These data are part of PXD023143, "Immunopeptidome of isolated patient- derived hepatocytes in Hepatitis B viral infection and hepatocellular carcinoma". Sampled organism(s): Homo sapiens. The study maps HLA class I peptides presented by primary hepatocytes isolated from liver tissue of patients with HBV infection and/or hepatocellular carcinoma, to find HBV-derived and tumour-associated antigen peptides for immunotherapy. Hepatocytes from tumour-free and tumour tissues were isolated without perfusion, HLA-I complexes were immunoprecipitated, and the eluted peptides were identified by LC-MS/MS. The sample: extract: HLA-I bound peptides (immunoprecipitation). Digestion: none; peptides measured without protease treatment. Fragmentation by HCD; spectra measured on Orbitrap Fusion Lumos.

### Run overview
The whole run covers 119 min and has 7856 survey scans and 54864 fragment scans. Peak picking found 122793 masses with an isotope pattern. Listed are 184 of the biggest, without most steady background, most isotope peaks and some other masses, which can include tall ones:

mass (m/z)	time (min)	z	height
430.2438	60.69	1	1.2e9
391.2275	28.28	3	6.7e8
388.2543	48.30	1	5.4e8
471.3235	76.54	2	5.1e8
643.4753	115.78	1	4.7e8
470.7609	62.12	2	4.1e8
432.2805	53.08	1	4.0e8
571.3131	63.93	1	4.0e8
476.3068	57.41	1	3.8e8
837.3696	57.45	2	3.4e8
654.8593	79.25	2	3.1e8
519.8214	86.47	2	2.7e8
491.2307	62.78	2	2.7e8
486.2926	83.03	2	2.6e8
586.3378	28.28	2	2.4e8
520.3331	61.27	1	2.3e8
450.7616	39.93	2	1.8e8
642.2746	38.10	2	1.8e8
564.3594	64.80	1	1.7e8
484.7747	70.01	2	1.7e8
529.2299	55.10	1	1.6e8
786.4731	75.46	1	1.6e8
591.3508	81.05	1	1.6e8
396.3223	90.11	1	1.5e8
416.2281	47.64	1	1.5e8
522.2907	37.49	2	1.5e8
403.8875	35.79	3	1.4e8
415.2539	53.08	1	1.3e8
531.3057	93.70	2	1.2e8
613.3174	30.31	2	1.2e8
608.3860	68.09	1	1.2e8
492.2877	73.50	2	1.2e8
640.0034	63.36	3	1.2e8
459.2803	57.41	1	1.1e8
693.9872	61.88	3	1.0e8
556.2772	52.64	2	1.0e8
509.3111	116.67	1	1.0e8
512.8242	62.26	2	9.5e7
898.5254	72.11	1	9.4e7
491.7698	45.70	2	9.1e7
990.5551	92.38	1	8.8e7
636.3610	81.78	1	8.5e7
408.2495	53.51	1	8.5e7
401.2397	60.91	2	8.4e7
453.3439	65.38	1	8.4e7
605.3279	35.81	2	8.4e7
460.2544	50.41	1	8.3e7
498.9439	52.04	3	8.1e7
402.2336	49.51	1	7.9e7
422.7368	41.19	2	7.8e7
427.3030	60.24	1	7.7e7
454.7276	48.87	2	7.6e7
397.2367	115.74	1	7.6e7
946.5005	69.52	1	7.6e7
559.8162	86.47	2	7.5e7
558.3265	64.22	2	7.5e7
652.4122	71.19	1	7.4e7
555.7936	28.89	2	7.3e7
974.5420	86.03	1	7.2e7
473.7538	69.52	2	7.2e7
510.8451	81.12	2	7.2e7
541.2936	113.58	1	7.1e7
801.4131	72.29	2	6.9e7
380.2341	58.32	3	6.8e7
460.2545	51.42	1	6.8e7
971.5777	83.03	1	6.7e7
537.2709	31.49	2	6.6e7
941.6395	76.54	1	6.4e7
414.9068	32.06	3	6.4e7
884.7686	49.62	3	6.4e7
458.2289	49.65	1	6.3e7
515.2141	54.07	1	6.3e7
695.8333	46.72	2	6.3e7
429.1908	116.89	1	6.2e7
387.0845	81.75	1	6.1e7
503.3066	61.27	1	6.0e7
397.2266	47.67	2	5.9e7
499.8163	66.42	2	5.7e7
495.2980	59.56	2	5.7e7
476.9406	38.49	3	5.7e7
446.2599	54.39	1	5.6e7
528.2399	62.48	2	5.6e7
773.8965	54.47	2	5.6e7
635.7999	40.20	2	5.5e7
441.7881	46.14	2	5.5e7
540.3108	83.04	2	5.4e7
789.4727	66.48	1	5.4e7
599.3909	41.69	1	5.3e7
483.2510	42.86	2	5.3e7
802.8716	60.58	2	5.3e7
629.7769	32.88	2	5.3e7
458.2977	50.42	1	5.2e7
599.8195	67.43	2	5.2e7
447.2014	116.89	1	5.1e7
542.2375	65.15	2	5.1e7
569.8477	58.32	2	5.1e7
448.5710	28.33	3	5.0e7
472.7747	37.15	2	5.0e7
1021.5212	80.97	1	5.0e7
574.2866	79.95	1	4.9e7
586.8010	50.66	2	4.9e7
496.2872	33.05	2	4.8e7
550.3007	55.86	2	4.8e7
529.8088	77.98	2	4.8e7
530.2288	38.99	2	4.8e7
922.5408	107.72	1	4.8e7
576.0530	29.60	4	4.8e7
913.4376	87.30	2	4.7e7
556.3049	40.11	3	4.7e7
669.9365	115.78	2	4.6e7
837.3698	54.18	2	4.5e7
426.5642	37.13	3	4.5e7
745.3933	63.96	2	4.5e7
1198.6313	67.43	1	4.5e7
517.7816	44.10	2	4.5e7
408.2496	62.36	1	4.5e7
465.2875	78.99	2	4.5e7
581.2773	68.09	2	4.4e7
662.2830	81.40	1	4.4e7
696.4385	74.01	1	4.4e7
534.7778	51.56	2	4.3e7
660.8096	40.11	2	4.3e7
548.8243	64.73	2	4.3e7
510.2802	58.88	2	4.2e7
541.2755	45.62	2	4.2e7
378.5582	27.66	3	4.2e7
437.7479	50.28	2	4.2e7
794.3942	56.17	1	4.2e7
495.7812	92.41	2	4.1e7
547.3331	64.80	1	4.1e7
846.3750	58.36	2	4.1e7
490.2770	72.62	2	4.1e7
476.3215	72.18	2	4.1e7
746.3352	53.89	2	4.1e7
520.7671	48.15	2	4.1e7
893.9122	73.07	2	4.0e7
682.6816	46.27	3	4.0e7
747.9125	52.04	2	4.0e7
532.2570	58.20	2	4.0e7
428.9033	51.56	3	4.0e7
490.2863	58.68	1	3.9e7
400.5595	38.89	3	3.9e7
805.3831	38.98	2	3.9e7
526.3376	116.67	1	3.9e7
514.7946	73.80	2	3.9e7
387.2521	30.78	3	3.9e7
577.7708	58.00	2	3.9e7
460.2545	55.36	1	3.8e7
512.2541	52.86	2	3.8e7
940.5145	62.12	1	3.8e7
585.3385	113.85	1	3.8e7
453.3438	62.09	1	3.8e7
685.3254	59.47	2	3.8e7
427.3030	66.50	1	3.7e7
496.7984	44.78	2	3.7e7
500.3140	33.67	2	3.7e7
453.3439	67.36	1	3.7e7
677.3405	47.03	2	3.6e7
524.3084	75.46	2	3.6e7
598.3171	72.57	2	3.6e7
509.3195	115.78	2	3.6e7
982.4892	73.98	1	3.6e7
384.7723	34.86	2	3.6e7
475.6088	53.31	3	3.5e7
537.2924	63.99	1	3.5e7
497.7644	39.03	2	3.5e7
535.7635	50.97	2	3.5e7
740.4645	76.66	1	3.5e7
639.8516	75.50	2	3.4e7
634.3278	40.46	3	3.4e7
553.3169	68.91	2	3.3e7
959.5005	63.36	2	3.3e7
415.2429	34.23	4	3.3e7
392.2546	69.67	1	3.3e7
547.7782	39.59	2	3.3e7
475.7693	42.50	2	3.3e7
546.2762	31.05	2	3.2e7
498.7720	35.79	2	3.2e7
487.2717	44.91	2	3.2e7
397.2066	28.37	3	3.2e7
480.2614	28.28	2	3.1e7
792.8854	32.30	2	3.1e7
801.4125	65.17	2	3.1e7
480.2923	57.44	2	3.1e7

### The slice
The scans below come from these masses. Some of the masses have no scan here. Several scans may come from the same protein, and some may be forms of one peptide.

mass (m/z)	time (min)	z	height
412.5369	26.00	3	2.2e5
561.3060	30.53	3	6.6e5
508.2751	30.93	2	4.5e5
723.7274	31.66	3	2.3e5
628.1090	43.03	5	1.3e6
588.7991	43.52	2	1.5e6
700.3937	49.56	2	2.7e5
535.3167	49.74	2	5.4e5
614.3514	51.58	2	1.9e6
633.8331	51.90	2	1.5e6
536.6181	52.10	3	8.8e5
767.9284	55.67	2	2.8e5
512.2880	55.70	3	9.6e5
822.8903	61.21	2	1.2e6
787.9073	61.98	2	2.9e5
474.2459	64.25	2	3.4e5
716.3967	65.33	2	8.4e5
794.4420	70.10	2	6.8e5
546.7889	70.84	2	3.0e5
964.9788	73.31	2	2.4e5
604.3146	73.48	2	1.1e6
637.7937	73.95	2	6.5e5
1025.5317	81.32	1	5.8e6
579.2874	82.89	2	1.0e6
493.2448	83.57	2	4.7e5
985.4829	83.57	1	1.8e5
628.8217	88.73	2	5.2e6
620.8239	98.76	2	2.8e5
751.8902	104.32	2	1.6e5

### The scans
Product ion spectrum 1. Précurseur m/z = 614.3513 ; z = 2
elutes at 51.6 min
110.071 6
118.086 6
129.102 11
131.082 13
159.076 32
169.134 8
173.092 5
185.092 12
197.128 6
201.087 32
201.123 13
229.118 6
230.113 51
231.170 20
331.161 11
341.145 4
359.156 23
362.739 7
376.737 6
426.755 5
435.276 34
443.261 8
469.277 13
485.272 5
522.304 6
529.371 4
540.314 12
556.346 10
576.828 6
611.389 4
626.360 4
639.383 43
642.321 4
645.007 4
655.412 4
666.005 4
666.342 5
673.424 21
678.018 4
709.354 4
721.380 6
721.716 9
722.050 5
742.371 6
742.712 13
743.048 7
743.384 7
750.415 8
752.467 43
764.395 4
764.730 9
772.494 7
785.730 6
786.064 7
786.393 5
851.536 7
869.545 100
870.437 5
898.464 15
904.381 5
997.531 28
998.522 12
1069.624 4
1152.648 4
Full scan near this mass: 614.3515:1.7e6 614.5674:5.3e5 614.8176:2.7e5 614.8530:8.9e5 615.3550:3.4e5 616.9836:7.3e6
Identified fragments: 118.086 (y(1)), 131.082 (a(2)), 159.076 (b(2)), 169.134 (int PV-CO), 173.092 (int AE-CO), 197.128 (int PV), 201.087 (int AE), 230.113 (b(3)), 231.170 (y(2)), 331.161 (a(4)), 341.145 (b(4)-H2O), 359.156 (b(4)), 435.276 (y(9)++), 469.277 (int PVGSK), 529.371 (y(5)), 540.314 (int PVGSKA), 655.412 (y(7)-H2O), 673.424 (y(7)), 772.494 (y(8)), 851.536 (y(9)-H2O), 869.545 (y(9)), 898.464 (b(10)), 997.531 (b(11)), 1069.624 (y(11))
Likeliest peptide: SAAEPVGSKAVLV [almost certain]
Protein: D-beta-hydroxybutyrate dehydrogenase, mitochondrial (BDH1, Q02338)

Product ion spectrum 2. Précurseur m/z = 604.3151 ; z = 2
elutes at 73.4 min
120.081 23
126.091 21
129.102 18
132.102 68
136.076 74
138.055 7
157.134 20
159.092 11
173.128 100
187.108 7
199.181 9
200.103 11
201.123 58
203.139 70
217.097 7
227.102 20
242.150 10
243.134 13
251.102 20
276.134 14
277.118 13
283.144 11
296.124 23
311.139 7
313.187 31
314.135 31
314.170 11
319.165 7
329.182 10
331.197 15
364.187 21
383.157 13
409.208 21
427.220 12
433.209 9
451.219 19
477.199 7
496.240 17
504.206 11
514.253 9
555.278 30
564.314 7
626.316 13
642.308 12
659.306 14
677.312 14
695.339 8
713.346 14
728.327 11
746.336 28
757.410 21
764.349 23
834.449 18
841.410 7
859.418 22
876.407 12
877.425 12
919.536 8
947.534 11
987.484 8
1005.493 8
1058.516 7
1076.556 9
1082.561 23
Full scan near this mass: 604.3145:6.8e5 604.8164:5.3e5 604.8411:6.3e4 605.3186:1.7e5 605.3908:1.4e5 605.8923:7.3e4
Identified fragments: 132.102 (y(1)), 136.076 (immonium Y), 173.128 (a(2)), 200.103 (int QA), 201.123 (b(2)), 203.139 (y(2)), 227.102 (int PE), 242.150 (int IQ), 251.102 (int YS), 296.124 (int SPE-H2O), 313.187 (y(3)-H2O), 314.135 (int SPE), 314.170 (y(3)-NH3), 329.182 (int SIQ), 331.197 (y(3)), 364.187 (b(3)), 427.220 (int PESI), 433.209 (b(4)-H2O), 451.219 (b(4)), 477.199 (int YSPE), 555.278 (int PESIQ), 626.316 (int PESIQA), 659.306 (b(6)-H2O), 677.312 (b(6)), 746.336 (b(7)-H2O), 757.410 (y(7)), 764.349 (b(7)), 859.418 (b(8)-H2O), 877.425 (b(8)), 987.484 (b(9)-H2O), 1005.493 (b(9)), 1058.516 (b(10)-H2O)
Likeliest peptide: SLYSPESIQAI [almost certain]
Protein: D-beta-hydroxybutyrate dehydrogenase, mitochondrial (BDH1, Q02338)

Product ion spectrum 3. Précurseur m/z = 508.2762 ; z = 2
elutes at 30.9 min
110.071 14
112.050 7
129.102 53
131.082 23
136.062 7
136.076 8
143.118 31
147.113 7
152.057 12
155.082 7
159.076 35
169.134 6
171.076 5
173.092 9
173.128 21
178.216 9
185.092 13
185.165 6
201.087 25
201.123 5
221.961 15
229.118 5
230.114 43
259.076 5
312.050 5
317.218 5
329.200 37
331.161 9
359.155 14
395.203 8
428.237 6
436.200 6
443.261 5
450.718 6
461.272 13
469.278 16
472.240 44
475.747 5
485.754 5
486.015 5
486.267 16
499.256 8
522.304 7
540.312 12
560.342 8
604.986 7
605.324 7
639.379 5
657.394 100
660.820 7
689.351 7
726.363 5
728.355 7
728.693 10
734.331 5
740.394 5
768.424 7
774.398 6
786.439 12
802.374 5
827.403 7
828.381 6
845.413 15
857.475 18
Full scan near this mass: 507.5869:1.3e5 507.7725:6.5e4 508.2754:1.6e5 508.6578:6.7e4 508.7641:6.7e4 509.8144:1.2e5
Against scan 1, the neutral mass is about 212.15 Da lighter. Shared peaks include scan 1's b(2), b(3) and b(4). Shifted by that mass, divided by the ion's charge: that scan's y(5) to 317.218 (y(3) here), y(7) to 461.272 (y(5) here), y(8) to 560.342 (y(6) here), y(9) to 657.394 (y(7) here), y(9)++ to 329.200 (y(7)++ here).
Identified fragments: 131.082 (a(2)), 159.076 (b(2)), 230.114 (b(3)), 317.218 (y(3)), 329.200 (y(7)++), 331.161 (a(4)), 359.155 (b(4)), 443.261 (y(5)-H2O), 461.272 (y(5)), 469.278 (int PVGSK), 540.312 (int PVGSKA), 560.342 (y(6)), 639.379 (y(7)-H2O), 657.394 (y(7)), 768.424 (y(8)-H2O), 786.439 (y(8)), 857.475 (y(9))
Likeliest peptide: SAAEPVGSKAV [almost certain]
Protein: D-beta-hydroxybutyrate dehydrogenase, mitochondrial (BDH1, Q02338)

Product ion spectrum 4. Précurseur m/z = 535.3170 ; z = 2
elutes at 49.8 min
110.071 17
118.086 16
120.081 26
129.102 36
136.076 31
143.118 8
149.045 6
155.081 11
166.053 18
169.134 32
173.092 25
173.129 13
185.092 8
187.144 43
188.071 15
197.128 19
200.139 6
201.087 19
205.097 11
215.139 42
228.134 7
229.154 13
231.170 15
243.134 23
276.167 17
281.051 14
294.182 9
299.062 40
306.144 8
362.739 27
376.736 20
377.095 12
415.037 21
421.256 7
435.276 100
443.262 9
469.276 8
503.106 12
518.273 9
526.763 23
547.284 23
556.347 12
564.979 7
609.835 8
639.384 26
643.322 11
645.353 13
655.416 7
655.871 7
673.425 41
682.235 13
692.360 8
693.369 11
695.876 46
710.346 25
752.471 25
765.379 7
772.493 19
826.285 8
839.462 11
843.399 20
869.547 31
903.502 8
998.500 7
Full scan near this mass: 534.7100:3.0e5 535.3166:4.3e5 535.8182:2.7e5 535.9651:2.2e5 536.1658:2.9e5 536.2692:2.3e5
Compared with scan 1, the neutral mass is about 158.07 Da lighter. Recurring here: that scan's y(1), y(2), y(7), y(8), y(9) and y(9)++. Shifted by that mass: that scan's b(4) to 201.087 (b(2) here), b(11) to 839.462 (b(9) here).
Identified fragments: 118.086 (y(1)), 173.092 (a(2)), 201.087 (b(2)), 231.170 (y(2)), 435.276 (y(9)++), 469.276 (int PVGSK), 655.416 (y(7)-H2O), 673.425 (y(7)), 772.493 (y(8)), 839.462 (b(9)), 869.547 (y(9))
Likeliest peptide: AEPVGSKAVLV [almost certain]
Protein: D-beta-hydroxybutyrate dehydrogenase, mitochondrial (BDH1, Q02338)

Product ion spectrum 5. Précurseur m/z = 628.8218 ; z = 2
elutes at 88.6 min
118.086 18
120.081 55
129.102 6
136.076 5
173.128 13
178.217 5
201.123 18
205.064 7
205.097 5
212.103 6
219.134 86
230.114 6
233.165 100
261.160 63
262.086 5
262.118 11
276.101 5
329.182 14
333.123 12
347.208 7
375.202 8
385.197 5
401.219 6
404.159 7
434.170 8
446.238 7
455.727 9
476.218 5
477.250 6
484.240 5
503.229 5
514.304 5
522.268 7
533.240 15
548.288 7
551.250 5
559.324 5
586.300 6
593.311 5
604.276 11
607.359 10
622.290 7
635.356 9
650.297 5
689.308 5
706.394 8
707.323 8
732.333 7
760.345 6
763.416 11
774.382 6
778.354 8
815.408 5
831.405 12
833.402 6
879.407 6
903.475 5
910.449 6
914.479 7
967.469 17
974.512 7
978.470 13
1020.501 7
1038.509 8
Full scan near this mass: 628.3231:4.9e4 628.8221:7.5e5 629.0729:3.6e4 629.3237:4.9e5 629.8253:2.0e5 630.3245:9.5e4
Identified fragments: 118.086 (y(1)), 120.081 (immonium F), 201.123 (y(2)-H2O), 205.064 (int GM(ox)), 205.097 (int FG), 212.103 (int GAT-H2O), 219.134 (y(2)), 230.114 (int GAT), 233.165 (a(2)), 261.160 (b(2)), 262.086 (int GM(ox)G), 262.118 (int FGG), 276.101 (int AGM(ox)), 329.182 (y(4)-H2O), 333.123 (int AGM(ox)G), 375.202 (int LFGG), 476.218 (y(5)-H2O), 522.268 (b(5)), 533.240 (y(6)-H2O), 551.250 (y(6)), 604.276 (y(7)-H2O), 607.359 (a(6)), 622.290 (y(7)), 635.356 (b(6)), 706.394 (b(7)), 763.416 (b(8)), 774.382 (y(9)-H2O), 831.405 (y(10)-H2O), 903.475 (b(10)-CH4SO), 910.449 (b(9)), 967.469 (b(10)), 974.512 (b(11)-CH4SO), 978.470 (y(11)-H2O), 1020.501 (b(11)-H2O), 1038.509 (b(11))
Likeliest peptide: FLFGGLAGM(ox)GATV [almost certain]
Protein: Mitochondrial 2-oxoglutarate/malate carrier protein (SLC25A11, Q02978)

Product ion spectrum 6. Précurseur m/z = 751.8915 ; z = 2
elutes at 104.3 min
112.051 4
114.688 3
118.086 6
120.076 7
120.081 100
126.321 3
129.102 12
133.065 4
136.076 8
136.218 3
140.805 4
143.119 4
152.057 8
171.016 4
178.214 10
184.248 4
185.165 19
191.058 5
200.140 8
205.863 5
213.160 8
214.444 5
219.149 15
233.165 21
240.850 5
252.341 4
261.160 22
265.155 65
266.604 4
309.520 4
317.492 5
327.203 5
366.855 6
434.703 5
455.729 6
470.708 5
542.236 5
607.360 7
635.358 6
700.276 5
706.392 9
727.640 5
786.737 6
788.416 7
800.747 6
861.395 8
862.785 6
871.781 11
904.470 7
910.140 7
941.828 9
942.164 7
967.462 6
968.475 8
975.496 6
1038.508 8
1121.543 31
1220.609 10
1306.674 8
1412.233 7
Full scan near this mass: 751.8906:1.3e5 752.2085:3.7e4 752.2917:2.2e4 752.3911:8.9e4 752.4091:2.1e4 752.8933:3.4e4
Against scan 5, this peptide measures about 246.14 Da heavier. The peaks in common include that scan's b(2), b(6), b(7), b(10), b(11) and y(1).
Identified fragments: 118.086 (y(1)), 120.081 (immonium F), 233.165 (a(2)), 261.160 (b(2)), 265.155 (y(2)), 607.360 (a(6)), 635.358 (b(6)), 706.392 (b(7)), 967.462 (b(10)), 1038.508 (b(11)), 1121.543 (b(12)-H2O), 1220.609 (b(13)-H2O)
Likeliest peptide: FLFGGLAGM(ox)GATVFV [almost certain]
Protein: Mitochondrial 2-oxoglutarate/malate carrier protein (SLC25A11, Q02978)

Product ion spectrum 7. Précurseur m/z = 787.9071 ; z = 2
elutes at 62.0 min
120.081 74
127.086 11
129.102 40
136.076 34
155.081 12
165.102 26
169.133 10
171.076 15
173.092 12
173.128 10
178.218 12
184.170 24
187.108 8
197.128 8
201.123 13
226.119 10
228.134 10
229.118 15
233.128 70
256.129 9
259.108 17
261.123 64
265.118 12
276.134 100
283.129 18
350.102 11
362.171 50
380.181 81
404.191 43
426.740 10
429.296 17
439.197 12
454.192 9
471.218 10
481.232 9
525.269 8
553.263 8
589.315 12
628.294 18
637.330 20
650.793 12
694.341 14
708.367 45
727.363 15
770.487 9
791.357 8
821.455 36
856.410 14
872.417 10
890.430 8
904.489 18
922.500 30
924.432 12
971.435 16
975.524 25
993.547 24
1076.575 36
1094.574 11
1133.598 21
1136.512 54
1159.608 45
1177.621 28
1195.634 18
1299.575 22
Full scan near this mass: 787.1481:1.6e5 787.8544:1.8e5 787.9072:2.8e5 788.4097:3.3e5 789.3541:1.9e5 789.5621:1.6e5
Identified fragments: 136.076 (immonium Y), 201.123 (a(2)), 229.118 (b(2)), 265.118 (y(2)-H2O), 283.129 (y(2)), 362.171 (y(3)-H2O), 380.181 (y(3)), 481.232 (y(4)), 589.315 (b(12)-H2O++), 637.330 (b(6)), 708.367 (b(7)), 821.455 (b(8)), 904.489 (b(9)-H2O), 922.500 (b(9)), 975.524 (b(10)-H2O), 1076.575 (b(11)-H2O), 1094.574 (b(11)), 1177.621 (b(12)-H2O), 1195.634 (b(12))
Likeliest peptide: IDAVTHALTATTPYT [almost certain]
Protein: D-beta-hydroxybutyrate dehydrogenase, mitochondrial (BDH1, Q02338)
Likely also present: FQYPDTEGKVEDF, 2+, precursor 787.86. Ions: 276.134 (b(2)), 439.197 (b(3)), 694.341 (y(6)), 924.432 (y(8)), 1136.512 (y(10)), 1299.575 (y(11))

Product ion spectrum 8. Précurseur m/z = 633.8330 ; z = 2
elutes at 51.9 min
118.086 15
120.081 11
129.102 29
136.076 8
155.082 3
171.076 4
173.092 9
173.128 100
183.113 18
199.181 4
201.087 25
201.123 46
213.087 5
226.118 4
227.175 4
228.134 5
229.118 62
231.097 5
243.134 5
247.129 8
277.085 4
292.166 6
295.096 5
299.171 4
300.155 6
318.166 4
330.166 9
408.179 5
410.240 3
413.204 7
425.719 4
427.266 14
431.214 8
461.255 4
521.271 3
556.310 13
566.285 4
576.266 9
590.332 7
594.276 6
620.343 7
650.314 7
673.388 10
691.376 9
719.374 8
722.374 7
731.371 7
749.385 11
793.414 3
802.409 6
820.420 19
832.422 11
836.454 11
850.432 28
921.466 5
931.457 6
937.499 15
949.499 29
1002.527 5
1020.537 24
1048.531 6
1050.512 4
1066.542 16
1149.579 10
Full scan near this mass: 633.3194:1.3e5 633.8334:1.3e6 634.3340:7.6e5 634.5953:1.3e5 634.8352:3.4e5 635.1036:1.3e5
Identified fragments: 118.086 (y(1)), 136.076 (immonium Y), 173.092 (int AE-CO), 173.128 (a(2)), 183.113 (b(2)-H2O), 201.087 (int AE), 201.123 (b(2)), 213.087 (int ET-H2O), 228.134 (int QV), 229.118 (y(2)-H2O), 231.097 (int ET), 243.134 (int LE), 247.129 (y(2)), 292.166 (int YK), 299.171 (int QVA), 300.155 (y(3)-H2O), 318.166 (y(3)), 330.166 (b(3)), 413.204 (b(4)-H2O), 425.719 (b(7)++), 427.266 (int KQVA), 431.214 (b(4)), 521.271 (int TYKQ), 566.285 (b(10)-H2O++), 576.266 (b(5)-H2O), 594.276 (b(5)), 673.388 (y(6)), 722.374 (b(6)), 832.422 (b(7)-H2O), 836.454 (y(7)), 850.432 (b(7)), 937.499 (y(8)), 949.499 (b(8)), 1002.527 (b(9)-H2O), 1020.537 (b(9)), 1048.531 (y(9)-H2O), 1066.542 (y(9)), 1149.579 (b(10))
Likeliest peptide: SLETYKQVAEV [almost certain]
Protein: D-beta-hydroxybutyrate dehydrogenase, mitochondrial (BDH1, Q02338)

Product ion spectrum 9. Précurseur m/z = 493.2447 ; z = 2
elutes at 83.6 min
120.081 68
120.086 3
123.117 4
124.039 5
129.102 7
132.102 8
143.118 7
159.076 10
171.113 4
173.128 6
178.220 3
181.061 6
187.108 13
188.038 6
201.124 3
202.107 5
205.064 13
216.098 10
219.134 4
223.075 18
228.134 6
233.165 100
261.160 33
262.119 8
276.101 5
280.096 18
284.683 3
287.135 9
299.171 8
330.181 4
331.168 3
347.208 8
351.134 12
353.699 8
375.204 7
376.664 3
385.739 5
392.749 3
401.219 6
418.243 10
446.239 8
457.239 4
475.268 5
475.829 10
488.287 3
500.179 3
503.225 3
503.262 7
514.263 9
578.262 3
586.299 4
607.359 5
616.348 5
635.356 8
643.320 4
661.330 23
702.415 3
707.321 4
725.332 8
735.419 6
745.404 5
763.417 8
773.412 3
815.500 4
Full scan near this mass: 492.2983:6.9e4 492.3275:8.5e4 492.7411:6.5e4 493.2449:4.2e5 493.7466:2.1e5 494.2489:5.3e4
Relative to scan 5, this peptide measures about 271.15 Da lighter. The peaks in common include that scan's b(2), b(6) and b(8). Shifted by that mass: scan 5's y(6) to 280.096 (y(3) here), y(7) to 351.134 (y(4) here).
Identified fragments: 120.081 (immonium F), 143.118 (int GL-CO), 159.076 (y(2)-CH4SO), 171.113 (int GL), 205.064 (y(2)-H2O), 216.098 (y(3)-CH4SO), 223.075 (y(2)), 228.134 (int GGL), 233.165 (a(2)), 261.160 (b(2)), 262.119 (int FGG), 276.101 (int AGM(ox)), 280.096 (y(3)), 287.135 (y(4)-CH4SO), 299.171 (int GGLA), 351.134 (y(4)), 375.204 (int LFGG), 457.239 (y(6)-CH4SO), 514.263 (y(7)-CH4SO), 578.262 (y(7)), 607.359 (a(6)), 635.356 (b(6)), 661.330 (y(8)-CH4SO), 725.332 (y(8)), 735.419 (a(8)), 745.404 (b(8)-H2O), 763.417 (b(8))
Likeliest peptide: FLFGGLAGM(ox)G [almost certain]
Protein: Mitochondrial 2-oxoglutarate/malate carrier protein (SLC25A11, Q02978)

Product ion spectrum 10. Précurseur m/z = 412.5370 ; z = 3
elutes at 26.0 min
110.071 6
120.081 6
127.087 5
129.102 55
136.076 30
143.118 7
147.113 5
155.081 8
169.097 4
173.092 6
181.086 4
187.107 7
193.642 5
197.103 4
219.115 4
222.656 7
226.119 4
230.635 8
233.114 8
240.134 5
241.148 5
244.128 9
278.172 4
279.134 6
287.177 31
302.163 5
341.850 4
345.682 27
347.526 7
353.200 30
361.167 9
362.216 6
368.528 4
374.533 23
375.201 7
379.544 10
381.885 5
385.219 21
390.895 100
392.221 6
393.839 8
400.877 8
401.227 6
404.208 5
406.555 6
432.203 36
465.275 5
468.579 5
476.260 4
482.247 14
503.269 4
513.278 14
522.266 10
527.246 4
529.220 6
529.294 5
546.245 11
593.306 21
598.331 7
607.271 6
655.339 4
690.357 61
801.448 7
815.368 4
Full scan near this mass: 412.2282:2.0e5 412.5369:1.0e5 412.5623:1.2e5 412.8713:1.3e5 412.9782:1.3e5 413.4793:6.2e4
Identified fragments: 136.076 (immonium Y), 181.086 (b(3)++), 197.103 (b(2)-NH3), 279.134 (y(2)), 345.682 (y(6)++), 361.167 (b(3)), 404.208 (a(4)), 432.203 (b(4)), 482.247 (b(5)-CH4SO), 522.266 (y(4)), 529.220 (b(5)-NH3), 546.245 (b(5)), 593.306 (y(5)), 690.357 (y(6))
Likeliest peptide: GRM(ox)ANPARSPY [almost certain]
Protein: D-beta-hydroxybutyrate dehydrogenase, mitochondrial (BDH1, Q02338)

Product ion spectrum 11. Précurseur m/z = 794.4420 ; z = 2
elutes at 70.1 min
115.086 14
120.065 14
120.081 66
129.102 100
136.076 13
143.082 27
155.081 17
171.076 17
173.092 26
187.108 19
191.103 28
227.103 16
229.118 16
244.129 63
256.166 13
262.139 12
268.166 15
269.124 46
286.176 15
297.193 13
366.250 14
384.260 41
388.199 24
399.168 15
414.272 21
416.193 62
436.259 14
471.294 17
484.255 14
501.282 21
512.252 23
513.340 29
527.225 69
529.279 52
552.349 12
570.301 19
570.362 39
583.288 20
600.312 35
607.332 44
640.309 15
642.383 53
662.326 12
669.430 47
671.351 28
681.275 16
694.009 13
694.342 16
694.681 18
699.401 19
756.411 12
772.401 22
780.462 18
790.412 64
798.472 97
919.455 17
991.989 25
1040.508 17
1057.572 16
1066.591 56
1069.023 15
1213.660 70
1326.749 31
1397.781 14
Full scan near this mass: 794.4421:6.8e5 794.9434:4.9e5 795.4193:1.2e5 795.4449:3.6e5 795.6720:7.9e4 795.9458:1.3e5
Identified fragments: 115.086 (int AA-CO), 120.065 (y(1)), 120.081 (immonium F), 129.102 (a(2)), 143.082 (int AA), 155.081 (int PG), 173.092 (y(2)-H2O), 187.108 (int VS), 191.103 (y(2)), 227.103 (int EP), 229.118 (int VE), 244.129 (y(3)-H2O), 256.166 (int IAA), 262.139 (y(3)), 268.166 (b(3)-NH3), 269.124 (int PGN), 286.176 (int VSV), 366.250 (b(4)-H2O), 384.260 (b(4)), 414.272 (int VKVS), 416.193 (int PGNF), 471.294 (b(5)), 529.279 (int PGNFI), 552.349 (b(6)-H2O), 570.362 (b(6)), 600.312 (int PGNFIA), 607.332 (b(12)++), 669.430 (b(7)), 699.401 (b(14)++), 772.401 (y(8)-H2O), 780.462 (b(8)-H2O), 790.412 (y(8)), 798.472 (b(8)), 919.455 (y(9)), 1066.591 (b(11)), 1213.660 (b(12)), 1326.749 (b(13)), 1397.781 (b(14))
Likeliest peptide: GVKVSVVEPGNFIAAT [almost certain]
Protein: D-beta-hydroxybutyrate dehydrogenase, mitochondrial (BDH1, Q02338)

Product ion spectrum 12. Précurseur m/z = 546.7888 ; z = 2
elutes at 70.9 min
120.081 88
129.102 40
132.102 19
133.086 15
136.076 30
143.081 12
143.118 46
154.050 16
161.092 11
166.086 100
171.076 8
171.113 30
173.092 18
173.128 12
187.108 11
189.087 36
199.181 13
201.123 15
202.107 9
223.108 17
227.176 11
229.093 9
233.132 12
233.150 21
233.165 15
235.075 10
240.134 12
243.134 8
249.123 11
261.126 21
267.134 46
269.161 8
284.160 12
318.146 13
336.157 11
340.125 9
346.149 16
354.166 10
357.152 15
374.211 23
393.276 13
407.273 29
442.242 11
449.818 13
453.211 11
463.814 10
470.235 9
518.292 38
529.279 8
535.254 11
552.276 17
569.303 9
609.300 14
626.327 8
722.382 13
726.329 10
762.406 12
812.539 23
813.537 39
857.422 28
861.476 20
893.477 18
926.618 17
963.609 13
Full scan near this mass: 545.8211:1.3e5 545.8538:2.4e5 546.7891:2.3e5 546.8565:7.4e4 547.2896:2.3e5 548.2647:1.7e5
Identified fragments: 120.081 (immonium F), 143.118 (a(2)), 166.086 (y(1)), 171.113 (b(2)), 249.123 (y(2)-H2O), 267.134 (y(2)), 336.157 (y(3)-H2O), 354.166 (y(3)), 357.152 (int NNAG), 552.276 (b(6)-NH3), 569.303 (b(6)), 609.300 (b(7)-NH3), 626.327 (b(7)), 722.382 (b(8)-NH3)
Likeliest peptide: GLVNNAGISTF [almost certain]
Protein: D-beta-hydroxybutyrate dehydrogenase, mitochondrial (BDH1, Q02338)

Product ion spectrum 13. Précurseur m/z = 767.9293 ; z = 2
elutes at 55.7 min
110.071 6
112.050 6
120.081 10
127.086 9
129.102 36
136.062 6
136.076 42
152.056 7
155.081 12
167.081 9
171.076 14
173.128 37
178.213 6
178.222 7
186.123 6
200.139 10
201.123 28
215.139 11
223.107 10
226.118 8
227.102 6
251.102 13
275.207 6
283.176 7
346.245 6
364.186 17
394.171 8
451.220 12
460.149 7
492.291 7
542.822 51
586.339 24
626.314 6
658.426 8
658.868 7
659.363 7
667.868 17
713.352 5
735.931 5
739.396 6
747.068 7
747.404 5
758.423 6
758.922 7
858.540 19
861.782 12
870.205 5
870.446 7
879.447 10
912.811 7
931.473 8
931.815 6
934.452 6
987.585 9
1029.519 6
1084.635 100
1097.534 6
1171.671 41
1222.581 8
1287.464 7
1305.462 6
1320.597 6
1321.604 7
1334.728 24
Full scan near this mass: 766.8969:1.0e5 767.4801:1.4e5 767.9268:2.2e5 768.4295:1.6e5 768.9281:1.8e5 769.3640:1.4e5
Relative to scan 2, this peptide measures about 327.23 Da heavier. Shared peaks include scan 2's b(2), b(3) and b(4). Shifted by that mass: scan 2's y(3) to 658.426 (y(6) here), y(7) to 1084.635 (y(10) here).
Identified fragments: 129.102 (y(1)-H2O), 136.076 (immonium Y), 173.128 (a(2)), 200.139 (int AK), 201.123 (b(2)), 223.107 (int YS-CO), 227.102 (int PE), 251.102 (int YS), 275.207 (y(2)), 346.245 (y(3)), 364.186 (b(3)), 451.220 (b(4)), 542.822 (y(10)++), 586.339 (y(11)++), 626.314 (int PESIQA), 658.426 (y(6)), 658.868 (y(12)-H2O++), 659.363 (y(12)-NH3++), 667.868 (y(12)++), 758.922 (parent-H2O++), 858.540 (y(8)), 987.585 (y(9)), 1084.635 (y(10)), 1171.671 (y(11)), 1334.728 (y(12))
Likeliest peptide: SLYSPESIQAIAKK [almost certain]
Protein: D-beta-hydroxybutyrate dehydrogenase, mitochondrial (BDH1, Q02338)

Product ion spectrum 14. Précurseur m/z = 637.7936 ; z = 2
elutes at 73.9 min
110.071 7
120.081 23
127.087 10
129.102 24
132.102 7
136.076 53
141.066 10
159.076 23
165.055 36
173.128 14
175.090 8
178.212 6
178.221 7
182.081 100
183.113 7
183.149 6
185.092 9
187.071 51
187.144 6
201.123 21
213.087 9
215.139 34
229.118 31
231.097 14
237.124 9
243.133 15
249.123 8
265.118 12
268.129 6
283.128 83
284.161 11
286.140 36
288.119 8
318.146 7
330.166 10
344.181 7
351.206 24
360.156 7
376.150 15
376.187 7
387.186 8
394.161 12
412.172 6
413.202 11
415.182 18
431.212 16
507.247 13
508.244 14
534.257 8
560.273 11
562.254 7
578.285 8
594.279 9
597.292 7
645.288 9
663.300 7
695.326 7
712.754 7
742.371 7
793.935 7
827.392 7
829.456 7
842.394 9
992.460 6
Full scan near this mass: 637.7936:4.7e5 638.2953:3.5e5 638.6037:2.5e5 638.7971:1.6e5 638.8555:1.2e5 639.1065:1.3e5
Identified fragments: 120.081 (immonium F), 136.076 (immonium Y), 159.076 (a(2)), 173.128 (int SL-CO), 182.081 (y(1)), 183.113 (int SL-H2O), 187.071 (b(2)), 201.123 (int SL), 213.087 (int ET-H2O), 215.139 (int LE-CO), 229.118 (int EV), 231.097 (int ET), 243.133 (int LE), 249.123 (int FT), 265.118 (y(2)-H2O), 268.129 (b(3)-H2O), 283.128 (y(2)), 286.140 (b(3)), 330.166 (int SLE), 344.181 (int LET), 376.187 (int VEF), 387.186 (a(4)), 394.161 (y(3)-H2O), 412.172 (y(3)), 415.182 (b(4)), 431.212 (int TSLE), 507.247 (y(4)-H2O), 534.257 (a(5)), 562.254 (b(5)), 594.279 (y(5)-H2O), 645.288 (b(6)-H2O), 663.300 (b(6)), 695.326 (y(6)-H2O), 842.394 (y(7)-H2O), 992.460 (b(9))
Likeliest peptide: GEVEFTSLETY [almost certain]
Protein: D-beta-hydroxybutyrate dehydrogenase, mitochondrial (BDH1, Q02338)

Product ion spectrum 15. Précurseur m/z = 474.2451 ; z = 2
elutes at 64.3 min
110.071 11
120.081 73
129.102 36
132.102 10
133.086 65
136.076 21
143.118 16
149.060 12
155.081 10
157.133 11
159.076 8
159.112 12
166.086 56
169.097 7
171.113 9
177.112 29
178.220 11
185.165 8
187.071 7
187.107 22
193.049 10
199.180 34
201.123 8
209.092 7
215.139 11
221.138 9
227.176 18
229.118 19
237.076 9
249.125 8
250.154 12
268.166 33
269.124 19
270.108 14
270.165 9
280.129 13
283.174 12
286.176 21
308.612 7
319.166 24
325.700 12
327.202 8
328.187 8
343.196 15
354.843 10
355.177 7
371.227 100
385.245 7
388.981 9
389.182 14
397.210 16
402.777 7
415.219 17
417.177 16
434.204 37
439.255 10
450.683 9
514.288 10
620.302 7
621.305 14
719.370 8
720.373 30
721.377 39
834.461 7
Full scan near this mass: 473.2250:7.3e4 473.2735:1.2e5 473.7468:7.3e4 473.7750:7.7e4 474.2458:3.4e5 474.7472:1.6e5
Identified fragments: 120.081 (immonium F), 159.112 (a(2)), 166.086 (y(1)), 169.097 (b(2)-H2O), 187.107 (b(2)), 268.166 (b(3)-H2O), 269.124 (int PGN), 280.129 (y(2)), 286.176 (b(3)), 328.187 (int VVE), 385.245 (b(4)), 415.219 (int SVVE), 417.177 (y(4)-NH3), 434.204 (y(4)), 514.288 (b(5))
Likeliest peptide: VSVVEPGNF [highly likely]
Protein: D-beta-hydroxybutyrate dehydrogenase, mitochondrial (BDH1, Q02338)

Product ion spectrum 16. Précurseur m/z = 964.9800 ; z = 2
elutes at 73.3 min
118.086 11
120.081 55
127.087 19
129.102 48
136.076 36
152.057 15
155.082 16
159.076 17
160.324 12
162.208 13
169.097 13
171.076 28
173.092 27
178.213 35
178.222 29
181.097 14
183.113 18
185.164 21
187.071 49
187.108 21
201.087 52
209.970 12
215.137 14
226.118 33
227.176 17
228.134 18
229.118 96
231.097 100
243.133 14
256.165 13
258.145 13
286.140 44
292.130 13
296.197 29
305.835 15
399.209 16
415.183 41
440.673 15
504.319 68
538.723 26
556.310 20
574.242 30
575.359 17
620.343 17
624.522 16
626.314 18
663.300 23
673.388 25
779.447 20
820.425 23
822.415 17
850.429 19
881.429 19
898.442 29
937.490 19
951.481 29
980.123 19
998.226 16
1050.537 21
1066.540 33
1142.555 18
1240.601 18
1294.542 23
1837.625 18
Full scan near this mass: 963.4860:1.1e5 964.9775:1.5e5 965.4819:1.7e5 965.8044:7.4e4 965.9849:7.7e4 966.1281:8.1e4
Against scan 14, this peptide measures about 654.37 Da heavier. Recurring here: scan 14's b(2), b(3), b(4) and b(6). Moved by the same mass: that scan's y(2) to 937.490 (y(8) here), y(3) to 1066.540 (y(9) here).
Identified fragments: 118.086 (y(1)), 120.081 (immonium F), 136.076 (immonium Y), 159.076 (a(2)), 187.071 (b(2)), 229.118 (y(2)-H2O), 258.145 (a(3)), 286.140 (b(3)), 415.183 (b(4)), 663.300 (b(6)), 673.388 (y(6)), 822.415 (y(14)++), 937.490 (y(8)), 1066.540 (y(9))
Likeliest peptide: GEVEFTSLETYKQVAEV [almost certain]
Protein: D-beta-hydroxybutyrate dehydrogenase, mitochondrial (BDH1, Q02338)

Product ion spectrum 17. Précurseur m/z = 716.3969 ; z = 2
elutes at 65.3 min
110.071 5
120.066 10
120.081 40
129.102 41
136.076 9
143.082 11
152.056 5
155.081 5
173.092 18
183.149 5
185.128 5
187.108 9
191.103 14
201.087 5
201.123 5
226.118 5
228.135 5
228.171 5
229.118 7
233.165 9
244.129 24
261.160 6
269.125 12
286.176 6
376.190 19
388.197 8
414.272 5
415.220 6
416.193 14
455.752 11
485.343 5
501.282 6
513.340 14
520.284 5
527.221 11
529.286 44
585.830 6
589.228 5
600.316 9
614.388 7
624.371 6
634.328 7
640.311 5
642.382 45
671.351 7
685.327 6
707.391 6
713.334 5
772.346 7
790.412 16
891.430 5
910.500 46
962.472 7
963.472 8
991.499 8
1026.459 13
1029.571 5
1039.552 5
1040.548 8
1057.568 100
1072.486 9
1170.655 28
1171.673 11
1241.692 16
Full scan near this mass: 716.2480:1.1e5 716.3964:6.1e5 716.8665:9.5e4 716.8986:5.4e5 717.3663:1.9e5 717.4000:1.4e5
Against scan 11, the neutral mass is about 156.09 Da lighter. The peaks in common include that scan's y(1), y(2) and y(8). Shifted by that mass: that scan's b(4) to 228.171 (b(2) here), b(6) to 414.272 (b(4) here), b(7) to 513.340 (b(5) here), b(8) to 642.382 (b(6) here), b(11) to 910.500 (b(9) here).
Identified fragments: 120.066 (y(1)), 120.081 (immonium F), 143.082 (int AA), 155.081 (int PG), 173.092 (y(2)-H2O), 185.128 (int IA), 187.108 (int VS), 191.103 (y(2)), 201.123 (int VE-CO), 228.171 (b(2)), 229.118 (int VE), 233.165 (int FI-CO), 244.129 (y(3)-H2O), 261.160 (int FI), 269.125 (int PGN), 286.176 (int VSV), 414.272 (b(4)), 415.220 (int SVVE), 416.193 (int PGNF), 455.752 (b(9)++), 485.343 (a(5)), 513.340 (b(5)), 520.284 (b(10)-H2O++), 529.286 (b(10)++), 585.830 (b(11)++), 600.316 (int PGNFIA), 614.388 (a(6)), 624.371 (b(6)-H2O), 642.382 (b(6)), 707.391 (parent-H2O++), 790.412 (y(8)), 910.500 (b(9)), 1029.571 (a(10)), 1039.552 (b(10)-H2O), 1040.548 (b(10)-NH3), 1057.568 (b(10)), 1170.655 (b(11)), 1241.692 (b(12))
Likeliest peptide: KVSVVEPGNFIAAT [almost certain]
Protein: D-beta-hydroxybutyrate dehydrogenase, mitochondrial (BDH1, Q02338)

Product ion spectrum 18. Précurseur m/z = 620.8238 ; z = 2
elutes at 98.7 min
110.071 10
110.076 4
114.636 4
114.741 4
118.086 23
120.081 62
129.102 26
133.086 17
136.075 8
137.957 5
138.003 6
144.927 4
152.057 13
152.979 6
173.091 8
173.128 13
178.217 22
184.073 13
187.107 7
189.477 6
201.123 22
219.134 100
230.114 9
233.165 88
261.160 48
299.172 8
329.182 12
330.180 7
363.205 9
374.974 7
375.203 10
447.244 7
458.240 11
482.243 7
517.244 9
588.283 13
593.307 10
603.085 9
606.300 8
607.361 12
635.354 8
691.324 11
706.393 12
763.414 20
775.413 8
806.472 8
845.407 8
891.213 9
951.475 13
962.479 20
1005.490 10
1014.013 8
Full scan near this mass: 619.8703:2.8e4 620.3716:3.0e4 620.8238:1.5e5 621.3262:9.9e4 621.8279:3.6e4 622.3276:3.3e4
Against scan 5, the neutral mass is about 16.00 Da lighter. Shared peaks include that scan's b(2), b(6), b(7), b(8), y(1) and y(2). Shifted by that mass: that scan's b(10) to 951.475.
Identified fragments: 118.086 (y(1)), 120.081 (immonium F), 173.091 (int AT), 201.123 (y(2)-H2O), 219.134 (y(2)), 230.114 (int GAT), 233.165 (a(2)), 261.160 (b(2)), 299.172 (int GGLA), 329.182 (y(4)-H2O), 375.203 (int LFGG), 447.244 (b(4)-H2O), 517.244 (y(6)-H2O), 588.283 (y(7)-H2O), 607.361 (a(6)), 635.354 (b(6)), 706.393 (b(7)), 763.414 (b(8)), 951.475 (b(10)), 962.479 (y(11)-H2O)
Likeliest peptide: FLFGGLAGMGATV [almost certain]
Protein: Mitochondrial 2-oxoglutarate/malate carrier protein (SLC25A11, Q02978)

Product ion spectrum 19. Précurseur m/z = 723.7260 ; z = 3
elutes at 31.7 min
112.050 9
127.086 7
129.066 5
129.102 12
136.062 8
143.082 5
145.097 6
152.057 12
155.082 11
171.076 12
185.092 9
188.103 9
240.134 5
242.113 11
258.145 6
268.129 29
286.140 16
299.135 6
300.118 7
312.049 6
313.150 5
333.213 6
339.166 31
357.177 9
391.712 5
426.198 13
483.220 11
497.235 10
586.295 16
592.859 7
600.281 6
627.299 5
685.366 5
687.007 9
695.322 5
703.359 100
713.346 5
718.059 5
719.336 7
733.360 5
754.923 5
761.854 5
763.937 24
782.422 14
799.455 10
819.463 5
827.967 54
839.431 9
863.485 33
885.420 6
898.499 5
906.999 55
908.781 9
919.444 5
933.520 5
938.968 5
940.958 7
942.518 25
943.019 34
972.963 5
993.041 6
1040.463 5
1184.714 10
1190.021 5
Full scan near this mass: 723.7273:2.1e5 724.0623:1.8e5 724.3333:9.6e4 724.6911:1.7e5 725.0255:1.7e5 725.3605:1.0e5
Identified fragments: 129.066 (int AG), 129.102 (y(1)-H2O), 185.092 (b(2)), 258.145 (a(3)), 268.129 (b(3)-H2O), 286.140 (b(3)), 333.213 (y(3)), 339.166 (b(4)-H2O), 357.177 (b(4)), 426.198 (b(5)-H2O), 497.235 (b(6)-H2O), 592.859 (y(11)++), 703.359 (b(16)-H2O++), 763.937 (y(15)++), 799.455 (y(16)++), 827.967 (y(17)++), 863.485 (y(18)++), 906.999 (y(19)++), 933.520 (y(20)-H2O++), 942.518 (y(20)++), 943.019 (y(20)++ isotope), 993.041 (y(21)++), 1184.714 (y(11))
Likeliest peptide: (ac)-AATASAGAGGIDGKPRTSPKSVK [highly likely]
Protein: Mitochondrial 2-oxoglutarate/malate carrier protein (SLC25A11, Q02978)

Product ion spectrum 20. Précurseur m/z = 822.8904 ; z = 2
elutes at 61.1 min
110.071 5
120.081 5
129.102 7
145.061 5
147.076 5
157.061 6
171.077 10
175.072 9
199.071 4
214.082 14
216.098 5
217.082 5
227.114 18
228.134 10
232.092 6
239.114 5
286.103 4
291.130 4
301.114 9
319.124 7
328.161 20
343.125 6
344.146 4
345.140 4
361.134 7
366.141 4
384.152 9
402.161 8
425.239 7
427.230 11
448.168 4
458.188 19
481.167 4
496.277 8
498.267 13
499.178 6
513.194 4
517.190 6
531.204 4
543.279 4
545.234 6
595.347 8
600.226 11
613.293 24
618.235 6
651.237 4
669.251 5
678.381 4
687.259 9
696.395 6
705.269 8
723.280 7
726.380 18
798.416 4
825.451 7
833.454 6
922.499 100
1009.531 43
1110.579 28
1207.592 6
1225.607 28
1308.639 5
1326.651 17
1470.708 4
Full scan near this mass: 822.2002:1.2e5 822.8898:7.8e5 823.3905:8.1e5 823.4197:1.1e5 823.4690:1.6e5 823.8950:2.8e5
Identified fragments: 110.071 (immonium H), 145.061 (int SG), 147.076 (a(2)), 157.061 (b(2)-H2O), 175.072 (b(2)), 199.071 (int TD-H2O), 214.082 (b(3)-H2O), 217.082 (int TD), 227.114 (y(2)), 232.092 (b(3)), 239.114 (int TH), 291.130 (a(4)), 301.114 (b(4)-H2O), 319.124 (b(4)), 328.161 (y(3)), 361.134 (int GSTD), 402.161 (b(5)-H2O), 425.239 (int PVID), 427.230 (y(4)), 496.277 (int PVIDA), 498.267 (y(5)), 517.190 (b(6)-H2O), 595.347 (int PVIDAV), 613.293 (y(6)), 618.235 (b(7)-H2O), 705.269 (b(8)-H2O), 723.280 (b(8)), 726.380 (y(7)), 825.451 (y(8)), 922.499 (y(9)), 1009.531 (y(10)), 1110.579 (y(11)), 1207.592 (y(12)-H2O), 1225.607 (y(12)), 1308.639 (y(13)-H2O), 1326.651 (y(13)), 1470.708 (y(15))
Likeliest peptide: SSGSTDTSPVIDAVTHA [almost certain]
Protein: D-beta-hydroxybutyrate dehydrogenase, mitochondrial (BDH1, Q02338)

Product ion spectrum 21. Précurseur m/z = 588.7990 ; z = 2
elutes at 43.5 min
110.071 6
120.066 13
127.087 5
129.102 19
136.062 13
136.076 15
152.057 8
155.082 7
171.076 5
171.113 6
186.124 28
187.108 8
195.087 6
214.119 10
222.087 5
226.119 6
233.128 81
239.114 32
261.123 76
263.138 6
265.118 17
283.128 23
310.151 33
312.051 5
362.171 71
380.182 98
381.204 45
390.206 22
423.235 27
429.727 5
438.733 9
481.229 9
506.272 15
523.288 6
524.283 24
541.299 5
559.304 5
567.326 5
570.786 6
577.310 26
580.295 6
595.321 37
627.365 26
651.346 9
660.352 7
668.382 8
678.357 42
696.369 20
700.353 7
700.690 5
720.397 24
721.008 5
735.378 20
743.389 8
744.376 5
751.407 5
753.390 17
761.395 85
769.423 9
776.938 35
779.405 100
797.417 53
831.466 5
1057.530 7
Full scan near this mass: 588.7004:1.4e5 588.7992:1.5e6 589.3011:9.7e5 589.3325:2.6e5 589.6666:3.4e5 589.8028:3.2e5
Relative to scan 7, this peptide measures about 398.22 Da lighter. The peaks in common include that scan's y(2), y(3) and y(4). Moved by the same mass: that scan's b(6) to 239.114 (b(2) here), b(7) to 310.151 (b(3) here), b(8) to 423.235 (b(4) here), b(9) to 524.283 (b(5) here), b(11) to 696.369 (b(7) here).
Identified fragments: 110.071 (immonium H), 120.066 (y(1)), 136.076 (immonium Y), 233.128 (int PY-CO), 239.114 (b(2)), 261.123 (int PY), 265.118 (y(2)-H2O), 283.128 (y(2)), 310.151 (b(3)), 362.171 (y(3)-H2O), 380.182 (y(3)), 390.206 (b(8)-H2O++), 423.235 (b(4)), 438.733 (b(9)-H2O++), 481.229 (y(4)), 506.272 (b(5)-H2O), 524.283 (b(5)), 567.326 (a(6)), 577.310 (b(6)-H2O), 595.321 (b(6)), 678.357 (b(7)-H2O), 696.369 (b(7)), 769.423 (a(8)), 779.405 (b(8)-H2O), 797.417 (b(8)), 1057.530 (b(10))
Likeliest peptide: THALTATTPYT [almost certain]
Protein: D-beta-hydroxybutyrate dehydrogenase, mitochondrial (BDH1, Q02338)

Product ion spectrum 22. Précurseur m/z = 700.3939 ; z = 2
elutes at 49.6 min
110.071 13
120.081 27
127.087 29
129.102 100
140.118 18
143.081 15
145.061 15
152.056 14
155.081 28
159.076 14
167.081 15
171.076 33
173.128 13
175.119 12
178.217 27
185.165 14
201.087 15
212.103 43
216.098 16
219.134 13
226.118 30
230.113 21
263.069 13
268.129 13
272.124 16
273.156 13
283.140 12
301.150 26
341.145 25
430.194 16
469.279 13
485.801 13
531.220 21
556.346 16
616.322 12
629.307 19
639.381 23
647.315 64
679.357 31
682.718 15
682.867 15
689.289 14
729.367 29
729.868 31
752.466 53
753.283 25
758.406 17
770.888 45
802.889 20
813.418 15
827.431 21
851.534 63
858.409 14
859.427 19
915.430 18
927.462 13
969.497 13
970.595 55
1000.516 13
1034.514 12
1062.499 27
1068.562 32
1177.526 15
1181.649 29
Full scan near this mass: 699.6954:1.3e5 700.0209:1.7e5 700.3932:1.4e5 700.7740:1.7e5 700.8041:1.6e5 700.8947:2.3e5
Identified fragments: 159.076 (b(2)), 212.103 (b(3)-H2O), 219.134 (y(2)), 230.113 (b(3)), 273.156 (a(4)), 283.140 (b(4)-H2O), 301.150 (b(4)), 430.194 (b(5)), 485.801 (y(10)++), 969.497 (b(11)), 970.595 (y(10)), 1068.562 (b(12)), 1181.649 (b(13))
Likeliest peptide: ASAAEPVGSKAVLVT [almost certain]
Protein: D-beta-hydroxybutyrate dehydrogenase, mitochondrial (BDH1, Q02338)

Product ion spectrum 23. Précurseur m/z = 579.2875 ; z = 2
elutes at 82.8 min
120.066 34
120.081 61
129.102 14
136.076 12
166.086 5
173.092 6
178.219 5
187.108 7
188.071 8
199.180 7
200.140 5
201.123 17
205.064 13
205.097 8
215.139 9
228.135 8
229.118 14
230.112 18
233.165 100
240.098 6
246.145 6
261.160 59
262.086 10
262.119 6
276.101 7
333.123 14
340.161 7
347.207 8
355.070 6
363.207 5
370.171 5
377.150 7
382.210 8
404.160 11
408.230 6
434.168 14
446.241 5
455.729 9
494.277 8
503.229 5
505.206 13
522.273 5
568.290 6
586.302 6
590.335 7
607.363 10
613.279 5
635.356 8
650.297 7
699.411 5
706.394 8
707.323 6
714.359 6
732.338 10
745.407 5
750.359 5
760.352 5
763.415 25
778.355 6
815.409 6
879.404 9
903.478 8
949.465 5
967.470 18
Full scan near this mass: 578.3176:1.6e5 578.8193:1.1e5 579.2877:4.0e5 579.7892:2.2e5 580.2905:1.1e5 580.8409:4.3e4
Relative to scan 5, this peptide measures about 99.07 Da lighter. Recurring here: that scan's b(2), b(5), b(6), b(7), b(8) and b(10). Shifted by that mass: that scan's y(2) to 120.066 (y(1) here).
Identified fragments: 120.066 (y(1)), 120.081 (immonium F), 173.092 (y(2)-H2O), 205.064 (int GM(ox)), 205.097 (int FG), 228.135 (int GGL), 230.112 (y(3)-H2O), 233.165 (a(2)), 261.160 (b(2)), 262.086 (int GM(ox)G), 262.119 (int FGG), 276.101 (int AGM(ox)), 333.123 (int AGM(ox)G), 377.150 (y(4)-H2O), 408.230 (b(3)), 434.168 (y(5)-H2O), 494.277 (a(5)), 505.206 (y(6)-H2O), 522.273 (b(5)), 607.363 (a(6)), 635.356 (b(6)), 706.394 (b(7)), 732.338 (y(9)-H2O), 745.407 (b(8)-H2O), 763.415 (b(8)), 879.404 (y(10)-H2O), 903.478 (b(10)-CH4SO), 949.465 (b(10)-H2O), 967.470 (b(10))
Likeliest peptide: FLFGGLAGM(ox)GAT [almost certain]
Protein: Mitochondrial 2-oxoglutarate/malate carrier protein (SLC25A11, Q02978)

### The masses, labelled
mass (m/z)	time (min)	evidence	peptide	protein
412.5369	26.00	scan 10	GRM(ox)ANPARSPY	BDH1
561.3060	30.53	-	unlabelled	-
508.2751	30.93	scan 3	SAAEPVGSKAV	BDH1
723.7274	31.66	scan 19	(ac)-AATASAGAGGIDGKPRTSPKSVK	SLC25A11
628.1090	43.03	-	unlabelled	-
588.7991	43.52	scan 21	THALTATTPYT	BDH1
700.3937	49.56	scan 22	ASAAEPVGSKAVLVT	BDH1
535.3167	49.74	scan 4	AEPVGSKAVLV	BDH1
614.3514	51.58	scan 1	SAAEPVGSKAVLV	BDH1
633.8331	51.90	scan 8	SLETYKQVAEV	BDH1
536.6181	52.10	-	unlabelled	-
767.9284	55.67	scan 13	SLYSPESIQAIAKK	BDH1
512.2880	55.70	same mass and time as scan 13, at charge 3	SLYSPESIQAIAKK	BDH1
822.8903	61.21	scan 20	SSGSTDTSPVIDAVTHA	BDH1
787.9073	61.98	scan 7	IDAVTHALTATTPYT	BDH1
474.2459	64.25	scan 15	VSVVEPGNF	BDH1
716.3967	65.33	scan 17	KVSVVEPGNFIAAT	BDH1
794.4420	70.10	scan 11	GVKVSVVEPGNFIAAT	BDH1
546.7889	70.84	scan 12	GLVNNAGISTF	BDH1
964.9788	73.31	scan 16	GEVEFTSLETYKQVAEV	BDH1
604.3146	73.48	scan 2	SLYSPESIQAI	BDH1
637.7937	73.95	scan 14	GEVEFTSLETY	BDH1
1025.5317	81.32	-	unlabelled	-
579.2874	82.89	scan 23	FLFGGLAGM(ox)GAT	SLC25A11
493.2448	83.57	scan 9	FLFGGLAGM(ox)G	SLC25A11
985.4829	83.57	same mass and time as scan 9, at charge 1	FLFGGLAGM(ox)G	SLC25A11
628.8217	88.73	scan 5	FLFGGLAGM(ox)GATV	SLC25A11
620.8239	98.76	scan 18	FLFGGLAGMGATV	SLC25A11
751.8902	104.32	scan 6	FLFGGLAGM(ox)GATVFV	SLC25A11

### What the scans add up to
- Scans 1, 2, 3, 4, 7, 8, 10, 11, 12, 13, 14, 15, 16, 17, 20, 21 and 22: 17 peptides of D-beta-hydroxybutyrate dehydrogenase, mitochondrial (BDH1, Q02338). These scans cover residues 47-61, 140-167, 198-208, 230-259 and 289-313 of its 343 residues.
- Scans 5, 6, 9, 18, 19 and 23: 5 peptides of Mitochondrial 2-oxoglutarate/malate carrier protein (SLC25A11, Q02978). These scans cover residues 2-39 of its 314 residues.